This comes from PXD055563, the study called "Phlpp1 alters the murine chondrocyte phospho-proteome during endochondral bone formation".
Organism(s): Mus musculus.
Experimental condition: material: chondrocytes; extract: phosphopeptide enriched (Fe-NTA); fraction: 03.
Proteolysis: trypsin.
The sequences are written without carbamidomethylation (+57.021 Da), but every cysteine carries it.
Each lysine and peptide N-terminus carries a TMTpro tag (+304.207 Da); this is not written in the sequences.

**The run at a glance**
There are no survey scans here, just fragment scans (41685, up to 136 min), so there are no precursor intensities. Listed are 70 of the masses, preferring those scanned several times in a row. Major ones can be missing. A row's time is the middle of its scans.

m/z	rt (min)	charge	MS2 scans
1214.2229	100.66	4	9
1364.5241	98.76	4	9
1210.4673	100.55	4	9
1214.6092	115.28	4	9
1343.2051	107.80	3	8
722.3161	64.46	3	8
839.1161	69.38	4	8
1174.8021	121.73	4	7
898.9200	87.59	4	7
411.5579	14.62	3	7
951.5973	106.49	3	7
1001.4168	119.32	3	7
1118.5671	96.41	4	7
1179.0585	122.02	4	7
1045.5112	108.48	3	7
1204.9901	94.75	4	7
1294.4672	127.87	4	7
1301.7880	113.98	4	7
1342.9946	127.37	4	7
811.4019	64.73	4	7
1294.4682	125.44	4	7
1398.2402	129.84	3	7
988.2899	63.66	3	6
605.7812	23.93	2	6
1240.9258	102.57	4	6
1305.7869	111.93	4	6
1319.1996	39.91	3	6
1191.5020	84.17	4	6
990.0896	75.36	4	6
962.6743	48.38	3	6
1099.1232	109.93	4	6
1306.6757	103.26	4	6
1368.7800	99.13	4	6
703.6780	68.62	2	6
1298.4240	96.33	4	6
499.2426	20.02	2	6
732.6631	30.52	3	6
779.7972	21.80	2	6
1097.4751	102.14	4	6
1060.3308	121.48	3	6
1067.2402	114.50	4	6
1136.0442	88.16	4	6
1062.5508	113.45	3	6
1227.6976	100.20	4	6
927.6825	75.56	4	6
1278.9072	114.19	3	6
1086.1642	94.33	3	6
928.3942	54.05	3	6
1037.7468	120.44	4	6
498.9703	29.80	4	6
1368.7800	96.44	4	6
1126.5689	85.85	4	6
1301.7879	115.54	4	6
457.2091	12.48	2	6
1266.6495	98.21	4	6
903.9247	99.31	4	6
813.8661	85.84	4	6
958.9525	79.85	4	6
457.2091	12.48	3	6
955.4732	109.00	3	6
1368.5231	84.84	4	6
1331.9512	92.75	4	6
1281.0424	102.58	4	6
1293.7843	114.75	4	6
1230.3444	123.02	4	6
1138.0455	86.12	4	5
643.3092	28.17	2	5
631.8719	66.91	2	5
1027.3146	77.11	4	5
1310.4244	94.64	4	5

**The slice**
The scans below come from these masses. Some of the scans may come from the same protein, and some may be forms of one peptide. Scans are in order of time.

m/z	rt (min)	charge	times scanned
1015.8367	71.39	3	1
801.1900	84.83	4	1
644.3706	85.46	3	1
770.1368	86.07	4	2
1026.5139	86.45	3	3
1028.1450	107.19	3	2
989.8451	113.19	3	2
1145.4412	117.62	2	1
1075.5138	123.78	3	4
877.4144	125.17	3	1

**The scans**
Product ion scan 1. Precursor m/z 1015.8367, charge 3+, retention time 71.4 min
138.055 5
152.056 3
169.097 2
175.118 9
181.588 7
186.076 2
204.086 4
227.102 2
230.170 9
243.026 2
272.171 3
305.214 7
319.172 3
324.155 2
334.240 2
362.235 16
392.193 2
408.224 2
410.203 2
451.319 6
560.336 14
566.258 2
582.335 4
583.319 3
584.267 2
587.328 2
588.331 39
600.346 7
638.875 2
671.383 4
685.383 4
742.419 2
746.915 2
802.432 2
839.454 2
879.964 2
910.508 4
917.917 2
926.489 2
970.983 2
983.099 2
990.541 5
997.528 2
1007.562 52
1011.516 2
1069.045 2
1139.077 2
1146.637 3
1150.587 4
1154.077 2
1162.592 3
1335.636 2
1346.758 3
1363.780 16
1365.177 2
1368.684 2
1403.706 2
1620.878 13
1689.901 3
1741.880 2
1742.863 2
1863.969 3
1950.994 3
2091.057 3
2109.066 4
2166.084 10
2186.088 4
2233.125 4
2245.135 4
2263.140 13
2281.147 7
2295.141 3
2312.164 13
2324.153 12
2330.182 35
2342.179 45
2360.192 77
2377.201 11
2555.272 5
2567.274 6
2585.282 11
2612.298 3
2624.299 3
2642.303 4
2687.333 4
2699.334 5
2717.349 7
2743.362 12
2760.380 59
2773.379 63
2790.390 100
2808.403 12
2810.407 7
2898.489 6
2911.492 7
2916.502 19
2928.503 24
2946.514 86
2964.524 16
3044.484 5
Proposed sequence: GPEPPGSASSSS[+79.9663]QESLRPPAAAPALGSR [45%]; else GPEPPGSAS[+79.9663]SSSQESLRPPAAAPALGSR [25%]; else GPEPPGSASS[+79.9663]SSQESLRPPAAAPALGSR [15%]; else GPEPPGSASSS[+79.9663]SQESLRPPAAAPALGSR [10%]
Protein: Rho GTPase-activating protein 23 (Arhgap23, Q69ZH9)
Marked peaks (best match): 175.12 y1; 305.21 cleaved tag; 319.17 y3; 324.16 int. PEP; 334.24 a1; 362.24 b1; 408.22 int. PPAAA; 410.20 int. PPGSA; 560.34 a3; 582.34 y12++; 583.32 y6-NH3; 588.33 b3; 600.35 y6; 638.88 y13++; 671.38 y7; 685.38 b4; 742.42 y8; 746.92 y15++; 802.43 y16-NH3++; 839.45 b6; 910.51 y10; 926.49 b7; 970.98 b17-H3PO4++; 990.54 y11-NH3; 997.53 b8; 1007.56 y11; 1011.52 y21-H3PO4++; 1139.08 b21-H3PO4++; 1146.64 y12-NH3; 1346.76 y14-NH3; 1363.78 y14; 1620.88 y16; 1689.90 y17-H3PO4; 1863.97 y19-H3PO4; 1950.99 y20-H3PO4; 2109.07 y22-H3PO4; 2166.08 y23-H3PO4; 2263.14 y24-H3PO4; 2360.19 y25-H3PO4

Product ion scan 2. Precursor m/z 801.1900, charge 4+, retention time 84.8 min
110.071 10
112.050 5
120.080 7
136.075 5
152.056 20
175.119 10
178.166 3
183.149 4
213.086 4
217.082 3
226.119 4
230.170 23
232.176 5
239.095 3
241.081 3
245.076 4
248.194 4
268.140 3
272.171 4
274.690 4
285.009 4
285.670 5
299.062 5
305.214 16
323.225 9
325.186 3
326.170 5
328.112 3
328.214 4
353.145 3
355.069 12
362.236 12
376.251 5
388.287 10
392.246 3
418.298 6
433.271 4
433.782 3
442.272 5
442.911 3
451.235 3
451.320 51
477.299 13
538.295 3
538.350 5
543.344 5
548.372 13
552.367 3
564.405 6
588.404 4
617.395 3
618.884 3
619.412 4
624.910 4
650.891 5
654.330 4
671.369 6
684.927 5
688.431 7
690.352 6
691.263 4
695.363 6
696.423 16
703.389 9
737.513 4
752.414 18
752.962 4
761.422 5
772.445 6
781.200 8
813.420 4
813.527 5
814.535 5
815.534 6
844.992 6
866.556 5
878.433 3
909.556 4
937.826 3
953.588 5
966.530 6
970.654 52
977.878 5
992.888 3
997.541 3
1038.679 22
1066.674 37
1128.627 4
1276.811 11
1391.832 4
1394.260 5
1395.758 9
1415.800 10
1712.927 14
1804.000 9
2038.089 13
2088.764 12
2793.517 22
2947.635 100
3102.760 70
Proposed sequence: KESLPLDLS[+79.9663]DDQSN[+0.9840]SKK [90%]
Protein: Nuclear valosin-containing protein-like (Nvl, Q9DBY8)
Marked peaks: 305.21 cleaved tag; 326.17 int. PLD; 433.78 b2++; 451.32 y1; 477.30 b3++; 543.34 y4++; 650.89 y6++; 696.42 b7++; 737.51 b1; 752.96 b8++; 844.99 b10-H3PO4++; 866.56 b2; 953.59 b3; 966.53 b12-H3PO4++; 970.65 y3; 1038.68 a4; 1066.67 b4; 1276.81 b6; 1391.83 b7; 1415.80 y7; 1712.93 y10-H3PO4; 1804.00 b11-H3PO4; 2038.09 y13-H3PO4

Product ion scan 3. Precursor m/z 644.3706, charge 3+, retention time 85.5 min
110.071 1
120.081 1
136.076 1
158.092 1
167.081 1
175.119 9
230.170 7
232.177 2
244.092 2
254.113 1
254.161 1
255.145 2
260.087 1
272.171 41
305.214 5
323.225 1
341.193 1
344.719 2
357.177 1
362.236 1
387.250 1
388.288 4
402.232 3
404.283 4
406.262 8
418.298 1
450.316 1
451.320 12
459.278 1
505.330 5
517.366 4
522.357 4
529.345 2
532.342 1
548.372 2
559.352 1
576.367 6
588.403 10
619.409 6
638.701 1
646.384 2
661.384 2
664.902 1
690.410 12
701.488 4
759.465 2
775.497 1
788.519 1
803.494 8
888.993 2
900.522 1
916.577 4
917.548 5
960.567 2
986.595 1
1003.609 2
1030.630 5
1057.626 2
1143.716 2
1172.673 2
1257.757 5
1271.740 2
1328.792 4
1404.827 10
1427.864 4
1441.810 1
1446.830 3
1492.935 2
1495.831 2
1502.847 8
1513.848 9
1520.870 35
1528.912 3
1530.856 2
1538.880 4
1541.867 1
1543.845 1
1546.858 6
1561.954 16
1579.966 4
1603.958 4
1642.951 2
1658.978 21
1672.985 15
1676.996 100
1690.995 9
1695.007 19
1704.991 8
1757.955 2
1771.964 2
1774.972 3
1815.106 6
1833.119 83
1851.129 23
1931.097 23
Proposed sequence: VLALVVAGLY[+79.9663]CVLR as its M+1 isotope [30%]; else PIRAMSQDRVLSPR as its M+1 isotope [5%]; else something else [65%]
Protein: Adenosine 3'-phospho 5'-phosphosulfate transporter 1 (Slc35b2, Q91ZN5), if the peptide is right
Marked peaks (best match): 136.08 immonium Y; 158.09 y1-NH3; 175.12 y1; 305.21 cleaved tag; 404.28 b1; 517.37 b2; 588.40 b3; 701.49 b4

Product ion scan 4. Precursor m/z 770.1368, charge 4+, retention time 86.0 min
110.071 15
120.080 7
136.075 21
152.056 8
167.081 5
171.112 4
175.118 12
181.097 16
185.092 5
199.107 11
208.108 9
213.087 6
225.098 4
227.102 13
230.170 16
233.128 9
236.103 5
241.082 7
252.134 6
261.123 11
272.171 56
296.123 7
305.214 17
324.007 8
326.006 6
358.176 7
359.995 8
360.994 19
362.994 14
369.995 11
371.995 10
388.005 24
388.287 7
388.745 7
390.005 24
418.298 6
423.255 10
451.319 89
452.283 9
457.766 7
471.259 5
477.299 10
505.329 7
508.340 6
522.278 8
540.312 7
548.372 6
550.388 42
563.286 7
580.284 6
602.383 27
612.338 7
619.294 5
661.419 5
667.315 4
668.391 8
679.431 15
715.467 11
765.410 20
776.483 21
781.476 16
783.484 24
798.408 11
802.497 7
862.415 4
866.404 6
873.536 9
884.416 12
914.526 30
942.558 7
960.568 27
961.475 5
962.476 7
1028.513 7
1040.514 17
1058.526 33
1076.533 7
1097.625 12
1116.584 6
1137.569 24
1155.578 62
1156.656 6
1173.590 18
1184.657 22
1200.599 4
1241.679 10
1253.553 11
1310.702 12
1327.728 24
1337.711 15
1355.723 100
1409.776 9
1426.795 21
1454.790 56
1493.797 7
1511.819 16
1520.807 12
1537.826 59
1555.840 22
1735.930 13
Proposed sequence: SPLLSASHSGNVTPTAPPYLQESS[+79.9663]PR [75%]; else SPLLSASHSGNVTPTAPPYLQES[+79.9663]SPR [20%]
Protein: Type 2 phosphatidylinositol 4,5-bisphosphate 4-phosphatase (Pip4p2, Q9CZX7)
Marked peaks (best match): 110.07 immonium H; 136.08 immonium Y; 171.11 int. TP-CO; 175.12 y1; 181.10 int. TP-H2O; 199.11 int. TP; 225.10 int. SH; 233.13 int. PY-CO; 261.12 int. PY; 272.17 y2; 305.21 cleaved tag; 358.18 int. PPY; 471.26 int. PPYL; 540.31 b8-H2O++; 602.38 b3; 612.34 b10-H2O++; 715.47 b4; 798.41 y7-H3PO4; 802.50 b5; 873.54 b6; 942.56 b7-H2O; 960.57 b7; 961.48 y8-H3PO4; 1058.53 y9-H3PO4; 1097.63 b8; 1155.58 y10-H3PO4; 1156.66 a9; 1184.66 b9; 1241.68 b10; 1253.55 y10; 1327.73 a11; 1337.71 b11-H2O; 1355.72 b11; 1426.80 a12; 1454.79 b12; 1537.83 b13-H2O; 1555.84 b13; 1735.93 b15-H2O

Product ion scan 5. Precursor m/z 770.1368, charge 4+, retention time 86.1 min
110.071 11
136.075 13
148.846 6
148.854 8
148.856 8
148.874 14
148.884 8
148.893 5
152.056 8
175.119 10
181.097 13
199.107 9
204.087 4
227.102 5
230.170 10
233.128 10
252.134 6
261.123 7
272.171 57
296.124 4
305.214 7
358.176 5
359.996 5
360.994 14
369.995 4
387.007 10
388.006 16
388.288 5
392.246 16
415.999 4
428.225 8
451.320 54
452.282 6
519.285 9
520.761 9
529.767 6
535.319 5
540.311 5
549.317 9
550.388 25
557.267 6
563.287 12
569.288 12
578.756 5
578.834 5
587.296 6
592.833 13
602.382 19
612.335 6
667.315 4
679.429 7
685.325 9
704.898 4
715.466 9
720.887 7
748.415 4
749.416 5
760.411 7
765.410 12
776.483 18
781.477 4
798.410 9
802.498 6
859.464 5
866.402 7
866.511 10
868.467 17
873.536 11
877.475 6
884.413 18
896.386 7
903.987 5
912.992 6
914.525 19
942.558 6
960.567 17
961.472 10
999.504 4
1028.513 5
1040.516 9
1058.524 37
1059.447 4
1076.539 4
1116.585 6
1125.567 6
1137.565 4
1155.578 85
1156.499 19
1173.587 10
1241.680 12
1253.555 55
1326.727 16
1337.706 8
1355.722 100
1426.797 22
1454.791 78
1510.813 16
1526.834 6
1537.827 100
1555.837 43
Proposed sequence: SPLLSASHSGNVTPTAPPYLQESS[+79.9663]PR [80%]; else SPLLSASHSGNVTPTAPPYLQES[+79.9663]SPR [20%]
Protein: Type 2 phosphatidylinositol 4,5-bisphosphate 4-phosphatase (Pip4p2, Q9CZX7)
Marked peaks (best match): 110.07 immonium H; 136.08 immonium Y; 175.12 y1; 181.10 int. TP-H2O; 199.11 int. TP; 233.13 int. PY-CO; 261.12 int. PY; 272.17 y2; 305.21 cleaved tag; 358.18 int. PPY; 392.25 b1; 428.23 y4-H3PO4; 529.77 y9-H3PO4++; 540.31 b8-H2O++; 549.32 b8++; 557.27 y5-H3PO4; 578.76 y9++; 592.83 b9++; 602.38 b3; 612.34 b10-H2O++; 685.33 y6-H3PO4; 715.47 b4; 798.41 y7-H3PO4; 802.50 b5; 868.47 b15-H2O++; 873.54 b6; 877.48 b15++; 896.39 y7; 903.99 b16-H2O++; 912.99 b16++; 942.56 b7-H2O; 960.57 b7; 961.47 y8-H3PO4; 1058.52 y9-H3PO4; 1059.45 y8; 1155.58 y10-H3PO4; 1156.50 y9; 1241.68 b10; 1253.56 y10; 1337.71 b11-H2O; 1355.72 b11; 1426.80 a12; 1454.79 b12; 1537.83 b13-H2O; 1555.84 b13

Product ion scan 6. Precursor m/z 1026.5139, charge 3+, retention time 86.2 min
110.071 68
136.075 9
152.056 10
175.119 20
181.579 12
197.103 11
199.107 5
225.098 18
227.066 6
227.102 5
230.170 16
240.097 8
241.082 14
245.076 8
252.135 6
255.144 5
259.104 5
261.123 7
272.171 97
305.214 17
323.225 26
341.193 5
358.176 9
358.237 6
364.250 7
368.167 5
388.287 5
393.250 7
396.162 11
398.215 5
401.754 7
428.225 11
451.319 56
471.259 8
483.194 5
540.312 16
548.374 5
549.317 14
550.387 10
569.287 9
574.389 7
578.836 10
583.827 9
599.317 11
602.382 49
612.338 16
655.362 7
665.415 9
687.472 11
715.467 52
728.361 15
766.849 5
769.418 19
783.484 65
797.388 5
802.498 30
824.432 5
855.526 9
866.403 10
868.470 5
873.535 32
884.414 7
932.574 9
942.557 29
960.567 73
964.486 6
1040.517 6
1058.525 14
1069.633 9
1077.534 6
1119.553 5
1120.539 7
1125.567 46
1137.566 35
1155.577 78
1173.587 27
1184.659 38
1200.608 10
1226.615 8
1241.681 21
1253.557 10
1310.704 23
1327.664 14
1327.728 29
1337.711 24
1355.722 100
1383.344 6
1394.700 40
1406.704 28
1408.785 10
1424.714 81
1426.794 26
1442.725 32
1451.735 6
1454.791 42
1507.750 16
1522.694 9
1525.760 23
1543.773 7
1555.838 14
Proposed sequence: SPLLSASHSGNVTPTAPPYLQESS[+79.9663]PR [95%]
Protein: Type 2 phosphatidylinositol 4,5-bisphosphate 4-phosphatase (Pip4p2, Q9CZX7)
Marked peaks: 110.07 immonium H; 136.08 immonium Y; 175.12 y1; 197.10 int. SH-CO; 199.11 int. TP; 225.10 int. SH; 255.14 y2-NH3; 259.10 int. SGN; 261.12 int. PY; 272.17 y2; 305.21 cleaved tag; 341.19 y3-H3PO4; 358.18 int. PPY; 364.25 a1; 396.16 int. HSGN; 428.23 y4-H3PO4; 471.26 int. PPYL; 540.31 b8-H2O++; 549.32 b8++; 574.39 a3; 583.83 b9-H2O++; 599.32 int. PPYLQ; 602.38 b3; 612.34 b10-H2O++; 687.47 a4; 715.47 b4; 728.36 int. PPYLQE; 769.42 b13-H2O++; 802.50 b5; 855.53 b6-H2O; 868.47 b15-H2O++; 873.54 b6; 932.57 a7; 942.56 b7-H2O; 960.57 b7; 1058.53 y9-H3PO4; 1155.58 y10-H3PO4; 1184.66 b9; 1226.62 y11-H3PO4; 1241.68 b10; 1253.56 y10; 1327.66 y12-H3PO4; 1327.73 a11; 1337.71 b11-H2O; 1355.72 b11; 1424.71 y13-H3PO4; 1426.79 a12; 1454.79 b12; 1522.69 y13; 1525.76 y14-H3PO4; 1555.84 b13

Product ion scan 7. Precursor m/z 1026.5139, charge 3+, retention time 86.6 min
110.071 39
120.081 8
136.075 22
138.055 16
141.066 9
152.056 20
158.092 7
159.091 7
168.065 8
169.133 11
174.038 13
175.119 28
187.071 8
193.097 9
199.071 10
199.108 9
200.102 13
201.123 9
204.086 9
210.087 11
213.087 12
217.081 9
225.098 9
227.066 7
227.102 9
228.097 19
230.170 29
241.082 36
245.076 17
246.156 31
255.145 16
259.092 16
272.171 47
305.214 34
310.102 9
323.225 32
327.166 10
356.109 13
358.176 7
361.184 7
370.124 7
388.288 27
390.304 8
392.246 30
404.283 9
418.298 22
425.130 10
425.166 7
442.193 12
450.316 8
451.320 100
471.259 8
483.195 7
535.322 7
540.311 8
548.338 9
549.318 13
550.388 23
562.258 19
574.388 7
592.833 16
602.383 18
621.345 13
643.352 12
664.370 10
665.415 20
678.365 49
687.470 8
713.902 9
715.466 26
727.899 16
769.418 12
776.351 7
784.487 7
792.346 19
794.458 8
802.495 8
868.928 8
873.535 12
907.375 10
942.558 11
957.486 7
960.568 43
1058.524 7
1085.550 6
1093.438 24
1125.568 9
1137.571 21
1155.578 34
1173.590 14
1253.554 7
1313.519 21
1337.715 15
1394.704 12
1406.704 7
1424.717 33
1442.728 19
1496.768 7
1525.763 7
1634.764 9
Same precursor as scan 6 and at about the same time. The peaks in common include scan 6's b4, b5, b6, b7, b8++, y1, y2 and y10.
Proposed sequence: SPLLSASHSGNVTPTAPPYLQESS[+79.9663]PR [60%]; else SPLLSASHSGNVT[+79.9663]PTAPPYLQESSPR [35%]; else SPLLSASHSGNVTPTAPPYLQES[+79.9663]SPR [5%]
Protein: Type 2 phosphatidylinositol 4,5-bisphosphate 4-phosphatase (Pip4p2, Q9CZX7)
Marked peaks (best match): 110.07 immonium H; 136.08 immonium Y; 158.09 y1-NH3; 175.12 y1; 255.15 y2-NH3; 272.17 y2; 305.21 cleaved tag; 358.18 int. PPY; 392.25 b1; 471.26 int. PPYL; 540.31 b8-H2O++; 549.32 b8++; 574.39 a3; 592.83 b9++; 602.38 b3; 621.35 b10++; 678.37 b11++; 687.47 a4; 715.47 b4; 727.90 b12++; 769.42 b13-H2O++; 784.49 b5-H2O; 802.50 b5; 873.54 b6; 942.56 b7-H2O; 960.57 b7; 1058.52 y9-H3PO4; 1155.58 y10-H3PO4; 1253.55 y10; 1337.72 b11-H2O; 1424.72 y13-H3PO4; 1525.76 y14-H3PO4

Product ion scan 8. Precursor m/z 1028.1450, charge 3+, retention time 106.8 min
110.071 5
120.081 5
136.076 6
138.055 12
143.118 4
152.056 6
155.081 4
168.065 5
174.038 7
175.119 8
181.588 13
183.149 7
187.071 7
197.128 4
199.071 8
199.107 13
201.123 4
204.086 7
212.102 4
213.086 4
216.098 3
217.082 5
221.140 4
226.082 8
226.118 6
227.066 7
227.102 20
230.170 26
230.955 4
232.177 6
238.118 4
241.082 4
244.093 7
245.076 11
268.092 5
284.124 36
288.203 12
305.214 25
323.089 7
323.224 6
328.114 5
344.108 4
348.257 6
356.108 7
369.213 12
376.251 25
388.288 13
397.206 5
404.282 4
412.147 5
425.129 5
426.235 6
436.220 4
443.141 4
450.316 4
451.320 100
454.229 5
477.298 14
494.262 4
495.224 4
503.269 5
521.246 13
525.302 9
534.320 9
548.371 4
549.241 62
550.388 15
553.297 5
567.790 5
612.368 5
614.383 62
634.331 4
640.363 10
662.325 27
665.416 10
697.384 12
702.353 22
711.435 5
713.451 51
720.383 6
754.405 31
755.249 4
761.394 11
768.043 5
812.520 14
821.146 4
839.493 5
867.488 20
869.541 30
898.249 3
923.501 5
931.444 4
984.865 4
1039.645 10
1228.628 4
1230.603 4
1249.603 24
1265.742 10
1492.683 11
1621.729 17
Proposed sequence: ATYGGLS[+79.9663]S[+79.9663]EDENEPEGLGVVYK [99%]
Protein: Ring finger protein 113A1 (Rnf113a1, Q8R3P8)
Marked peaks: 136.08 immonium Y; 284.12 int. PEG; 305.21 cleaved tag; 348.26 a1; 376.25 b1; 397.21 int. PEGL; 451.32 y1; 454.23 int. PEGLG; 477.30 b2; 553.30 int. PEGLGV; 612.37 a3; 614.38 y2; 640.36 b3; 697.38 b4; 713.45 y3; 754.41 b5; 812.52 y4; 839.49 a6; 867.49 b6; 869.54 y5; 1039.65 y7; 1265.74 y9

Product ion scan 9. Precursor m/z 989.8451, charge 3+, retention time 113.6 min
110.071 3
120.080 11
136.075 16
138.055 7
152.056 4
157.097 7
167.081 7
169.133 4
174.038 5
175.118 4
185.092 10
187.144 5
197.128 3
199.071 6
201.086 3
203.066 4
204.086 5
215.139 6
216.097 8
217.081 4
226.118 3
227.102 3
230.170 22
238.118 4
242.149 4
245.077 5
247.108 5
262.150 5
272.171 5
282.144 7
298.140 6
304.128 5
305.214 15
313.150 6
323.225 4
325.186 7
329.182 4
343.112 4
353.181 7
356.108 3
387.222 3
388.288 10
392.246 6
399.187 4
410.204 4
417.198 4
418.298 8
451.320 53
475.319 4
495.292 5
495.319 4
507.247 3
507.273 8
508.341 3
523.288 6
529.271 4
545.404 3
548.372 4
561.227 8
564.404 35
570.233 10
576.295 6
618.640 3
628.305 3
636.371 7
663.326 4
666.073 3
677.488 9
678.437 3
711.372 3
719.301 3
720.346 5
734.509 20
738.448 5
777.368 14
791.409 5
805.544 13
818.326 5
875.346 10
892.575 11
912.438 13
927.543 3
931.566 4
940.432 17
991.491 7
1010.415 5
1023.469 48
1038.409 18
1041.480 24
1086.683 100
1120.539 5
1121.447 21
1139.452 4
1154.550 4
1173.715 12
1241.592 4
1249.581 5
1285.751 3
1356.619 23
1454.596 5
Proposed sequence: SDS[+79.9663]SGGYTLSDVIQSPPSAGLLK [75%]; else SDSS[+79.9663]GGYTLSDVIQSPPSAGLLK [20%]
Protein: Inhibitor of Bruton tyrosine kinase (Ibtk, Q6ZPR6)
Marked peaks (best match): 136.08 immonium Y; 157.10 int. SP-CO; 167.08 int. SP-H2O; 185.09 int. SP; 187.14 int. TL-CO; 197.13 int. TL-H2O; 203.07 int. SD; 215.14 int. TL; 216.10 int. QS; 242.15 int. IQ; 282.14 int. SPP; 305.21 cleaved tag; 313.15 int. QSP; 329.18 int. IQS; 353.18 int. PPSA; 392.25 b1; 410.20 int. QSPP; 417.20 int. TLSD; 451.32 y1; 495.32 y7++; 507.27 b2; 523.29 int. PPSAGL; 564.40 y2; 576.30 b3-H3PO4; 663.33 b4-H3PO4; 677.49 y3; 720.35 b5-H3PO4; 734.51 y4; 777.37 b6-H3PO4; 805.54 y5; 818.33 b5; 875.35 b6; 892.58 y6; 940.43 b7-H3PO4; 1010.42 a7; 1038.41 b7; 1041.48 b8-H3PO4; 1086.68 y8; 1121.45 b8-H2O; 1139.45 b8; 1173.72 y9; 1241.59 b10-H3PO4; 1356.62 b11-H3PO4; 1454.60 b11

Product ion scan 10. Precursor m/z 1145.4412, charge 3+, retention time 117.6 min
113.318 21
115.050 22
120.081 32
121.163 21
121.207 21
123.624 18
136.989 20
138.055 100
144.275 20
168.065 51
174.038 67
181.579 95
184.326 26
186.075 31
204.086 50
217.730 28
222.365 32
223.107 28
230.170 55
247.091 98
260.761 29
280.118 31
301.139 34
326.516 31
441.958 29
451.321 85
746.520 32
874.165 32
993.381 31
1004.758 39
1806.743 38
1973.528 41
Proposed sequence: unknown

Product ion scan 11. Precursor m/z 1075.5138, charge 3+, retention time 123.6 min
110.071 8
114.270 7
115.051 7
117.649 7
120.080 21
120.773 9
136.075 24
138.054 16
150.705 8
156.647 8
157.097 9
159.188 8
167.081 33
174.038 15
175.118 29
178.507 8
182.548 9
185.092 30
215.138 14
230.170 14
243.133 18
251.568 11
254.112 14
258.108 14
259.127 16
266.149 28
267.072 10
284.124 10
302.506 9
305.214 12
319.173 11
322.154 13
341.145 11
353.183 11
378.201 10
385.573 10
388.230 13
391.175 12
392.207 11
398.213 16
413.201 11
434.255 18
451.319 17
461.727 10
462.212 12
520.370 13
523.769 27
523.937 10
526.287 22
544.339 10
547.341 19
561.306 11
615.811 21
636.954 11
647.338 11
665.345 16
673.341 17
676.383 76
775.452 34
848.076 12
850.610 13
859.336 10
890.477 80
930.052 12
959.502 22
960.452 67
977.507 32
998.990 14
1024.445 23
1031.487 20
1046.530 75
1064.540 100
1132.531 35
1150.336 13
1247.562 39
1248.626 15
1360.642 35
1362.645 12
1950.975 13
Proposed sequence: EIEVDSSPSVLEILDTAGTEQFAS[+79.9663]M[+15.9949]R [98%]
Protein: Ras-related protein Rap-2a (Rap2a, Q80ZJ1) (or a close relative)
Marked peaks: 120.08 immonium F; 175.12 y1; 305.21 cleaved tag; 322.15 y2; 391.18 y3-H3PO4; 434.26 b1; 462.21 y4-H3PO4; 526.29 int. PSVLE; 547.34 b2; 676.38 b3; 775.45 b4; 890.48 b5; 959.50 b6-H2O; 977.51 b6; 1024.45 y9-H3PO4; 1046.53 b7-H2O; 1064.54 b7; 1248.63 b9

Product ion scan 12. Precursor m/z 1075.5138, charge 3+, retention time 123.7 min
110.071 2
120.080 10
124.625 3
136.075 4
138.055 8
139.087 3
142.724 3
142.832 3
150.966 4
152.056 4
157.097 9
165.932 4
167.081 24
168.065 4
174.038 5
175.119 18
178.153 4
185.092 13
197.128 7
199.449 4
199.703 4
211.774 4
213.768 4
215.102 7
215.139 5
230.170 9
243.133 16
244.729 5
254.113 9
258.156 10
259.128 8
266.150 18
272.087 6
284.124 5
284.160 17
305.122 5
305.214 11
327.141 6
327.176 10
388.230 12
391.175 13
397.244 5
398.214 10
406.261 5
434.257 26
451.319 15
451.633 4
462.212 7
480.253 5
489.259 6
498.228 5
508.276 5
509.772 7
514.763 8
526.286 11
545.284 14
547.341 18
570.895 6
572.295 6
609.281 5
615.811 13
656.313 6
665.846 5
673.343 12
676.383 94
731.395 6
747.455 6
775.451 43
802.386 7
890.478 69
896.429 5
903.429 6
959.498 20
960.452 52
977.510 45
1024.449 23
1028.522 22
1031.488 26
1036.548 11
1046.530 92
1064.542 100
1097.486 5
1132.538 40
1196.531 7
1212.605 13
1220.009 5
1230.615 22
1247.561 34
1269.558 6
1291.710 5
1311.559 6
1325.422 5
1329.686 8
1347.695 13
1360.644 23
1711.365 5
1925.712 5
The same precursor as scan 11 and at about the same time. The peaks in common include scan 11's b1, b2, b3, b4, b5, b6, b7 and y1.
Proposed sequence: EIEVDSSPSVLEILDTAGTEQFAS[+79.9663]M[+15.9949]R [99%]
Protein: Ras-related protein Rap-2a (Rap2a, Q80ZJ1) (or a close relative)
Marked peaks: 120.08 immonium F; 157.10 int. SP-CO; 167.08 int. SP-H2O; 175.12 y1; 185.09 int. SP; 215.10 int. VD; 215.14 int. IE-CO; 243.13 int. IE; 258.16 y2-CH4SO; 266.15 int. PSV-H2O; 272.09 y4-NH3++; 284.16 int. PSV; 305.21 cleaved tag; 391.18 y3-H3PO4; 397.24 int. PSVL; 406.26 a1; 434.26 b1; 462.21 y4-H3PO4; 526.29 int. PSVLE; 547.34 b2; 609.28 y5-H3PO4; 676.38 b3; 747.46 a4; 775.45 b4; 890.48 b5; 959.50 b6-H2O; 977.51 b6; 1024.45 y9-H3PO4; 1036.55 a7; 1046.53 b7-H2O; 1064.54 b7; 1196.53 y11-H3PO4; 1230.62 b9-H2O; 1311.56 y12-H3PO4; 1329.69 b10-H2O; 1347.70 b10

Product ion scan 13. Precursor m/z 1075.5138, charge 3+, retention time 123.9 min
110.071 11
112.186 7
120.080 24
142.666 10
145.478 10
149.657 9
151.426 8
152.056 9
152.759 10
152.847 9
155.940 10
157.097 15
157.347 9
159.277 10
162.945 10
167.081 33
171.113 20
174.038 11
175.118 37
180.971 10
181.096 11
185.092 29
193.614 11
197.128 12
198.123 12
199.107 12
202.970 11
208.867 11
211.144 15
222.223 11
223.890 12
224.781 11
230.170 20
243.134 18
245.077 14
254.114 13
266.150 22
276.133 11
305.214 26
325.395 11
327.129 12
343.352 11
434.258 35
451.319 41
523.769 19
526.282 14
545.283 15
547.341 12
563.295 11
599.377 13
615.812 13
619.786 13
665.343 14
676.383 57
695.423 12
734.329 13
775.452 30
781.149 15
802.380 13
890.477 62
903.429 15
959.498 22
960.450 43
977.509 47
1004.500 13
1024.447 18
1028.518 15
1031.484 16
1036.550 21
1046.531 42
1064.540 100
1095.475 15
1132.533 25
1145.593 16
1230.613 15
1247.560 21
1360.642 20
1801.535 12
Proposed sequence: EIEVDSSPSVLEILDTAGTEQFAS[+79.9663]M[+15.9949]R [30%]; else EIEVDSSPS[+79.9663]VLEILDTAGTEQFASM[+15.9949]R [25%]; else EIEVDSSPSVLEILDTAGT[+79.9663]EQFASM[+15.9949]R [25%]; else EIEVDSS[+79.9663]PSVLEILDTAGTEQFASM[+15.9949]R [5%]
Protein: Ras-related protein Rap-2a (Rap2a, Q80ZJ1) (or a close relative)
Marked peaks (best match): 120.08 immonium F; 175.12 y1; 245.08 y3++; 305.21 cleaved tag; 434.26 b1; 526.28 int. PSVLE; 547.34 b2; 676.38 b3; 775.45 b4; 890.48 b5; 959.50 b6-H2O; 977.51 b6; 1024.45 y9-H3PO4; 1036.55 a7; 1046.53 b7-H2O; 1064.54 b7; 1230.61 b9-H2O

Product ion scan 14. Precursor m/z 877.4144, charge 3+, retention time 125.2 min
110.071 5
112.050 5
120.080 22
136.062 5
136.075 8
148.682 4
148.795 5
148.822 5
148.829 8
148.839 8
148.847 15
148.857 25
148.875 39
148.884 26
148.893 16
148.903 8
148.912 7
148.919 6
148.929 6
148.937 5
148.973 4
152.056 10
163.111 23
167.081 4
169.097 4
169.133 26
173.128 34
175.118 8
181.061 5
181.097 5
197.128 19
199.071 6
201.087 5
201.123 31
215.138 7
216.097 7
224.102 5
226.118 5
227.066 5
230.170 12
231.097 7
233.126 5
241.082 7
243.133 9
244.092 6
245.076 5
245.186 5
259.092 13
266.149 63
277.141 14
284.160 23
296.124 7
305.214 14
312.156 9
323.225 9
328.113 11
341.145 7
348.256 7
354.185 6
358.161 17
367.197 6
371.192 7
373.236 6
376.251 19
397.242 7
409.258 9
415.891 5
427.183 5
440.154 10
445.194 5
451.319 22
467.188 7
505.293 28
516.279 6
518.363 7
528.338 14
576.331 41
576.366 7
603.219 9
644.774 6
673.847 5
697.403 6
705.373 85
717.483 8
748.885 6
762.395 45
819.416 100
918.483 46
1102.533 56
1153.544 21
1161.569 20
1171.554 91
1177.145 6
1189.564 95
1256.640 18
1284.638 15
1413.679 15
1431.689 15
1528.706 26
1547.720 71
Proposed sequence: AEAEGGVS[+79.9663]DSLEDIEESPVSII [65%]; else AEAEGGVSDS[+79.9663]LEDIEESPVSII [15%]; else AEAEGGVSDSLEDIEES[+79.9663]PVSII [15%]
Protein: Ring finger protein 113A1 (Rnf113a1, Q8R3P8)
Marked peaks (best match): 244.09 int. EGG; 245.19 y2; 266.15 int. SPV-H2O; 284.16 int. SPV; 305.21 cleaved tag; 348.26 a1; 358.16 int. LED; 371.19 int. SPVS; 376.25 b1; 397.24 int. PVSI; 445.19 int. DSLE; 505.29 b2; 528.34 y5; 576.33 b3; 705.37 b4; 762.40 b5; 819.42 b6; 918.48 b7; 1102.53 b9-H3PO4; 1189.56 b10-H3PO4; 1431.69 b12-H3PO4

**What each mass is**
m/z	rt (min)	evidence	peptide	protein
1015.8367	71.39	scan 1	GPEPPGSASSSS[+79.9663]QESLRPPAAAPALGSR (site uncertain)	Arhgap23
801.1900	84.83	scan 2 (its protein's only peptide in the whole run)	KESLPLDLS[+79.9663]DDQSN[+0.9840]SKK	Nvl (rests on one peptide)
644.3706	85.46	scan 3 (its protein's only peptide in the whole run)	VLALVVAGLY[+79.9663]CVLR as its M+1 isotope (only a guess)	Slc35b2, if the peptide is right (rests on one peptide)
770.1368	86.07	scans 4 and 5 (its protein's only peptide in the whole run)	SPLLSASHSGNVTPTAPPYLQESS[+79.9663]PR (site uncertain)	Pip4p2 (rests on one peptide)
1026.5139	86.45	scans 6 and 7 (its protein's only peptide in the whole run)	SPLLSASHSGNVTPTAPPYLQESS[+79.9663]PR	Pip4p2 (rests on one peptide)
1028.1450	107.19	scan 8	ATYGGLS[+79.9663]S[+79.9663]EDENEPEGLGVVYK	Rnf113a1
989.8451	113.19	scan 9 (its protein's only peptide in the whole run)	SDS[+79.9663]SGGYTLSDVIQSPPSAGLLK (site uncertain)	Ibtk (rests on one peptide)
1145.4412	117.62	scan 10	unknown	-
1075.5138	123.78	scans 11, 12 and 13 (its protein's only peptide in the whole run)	EIEVDSSPSVLEILDTAGTEQFAS[+79.9663]M[+15.9949]R	Rap2a (or a close relative) (rests on one peptide)
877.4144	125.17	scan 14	AEAEGGVS[+79.9663]DSLEDIEESPVSII (site uncertain)	Rnf113a1

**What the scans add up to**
- Scans 8 and 14: 2 peptides of Ring finger protein 113A1 (Rnf113a1, Q8R3P8). These scans cover residues 78-99 and 320-341 of its 341 residues.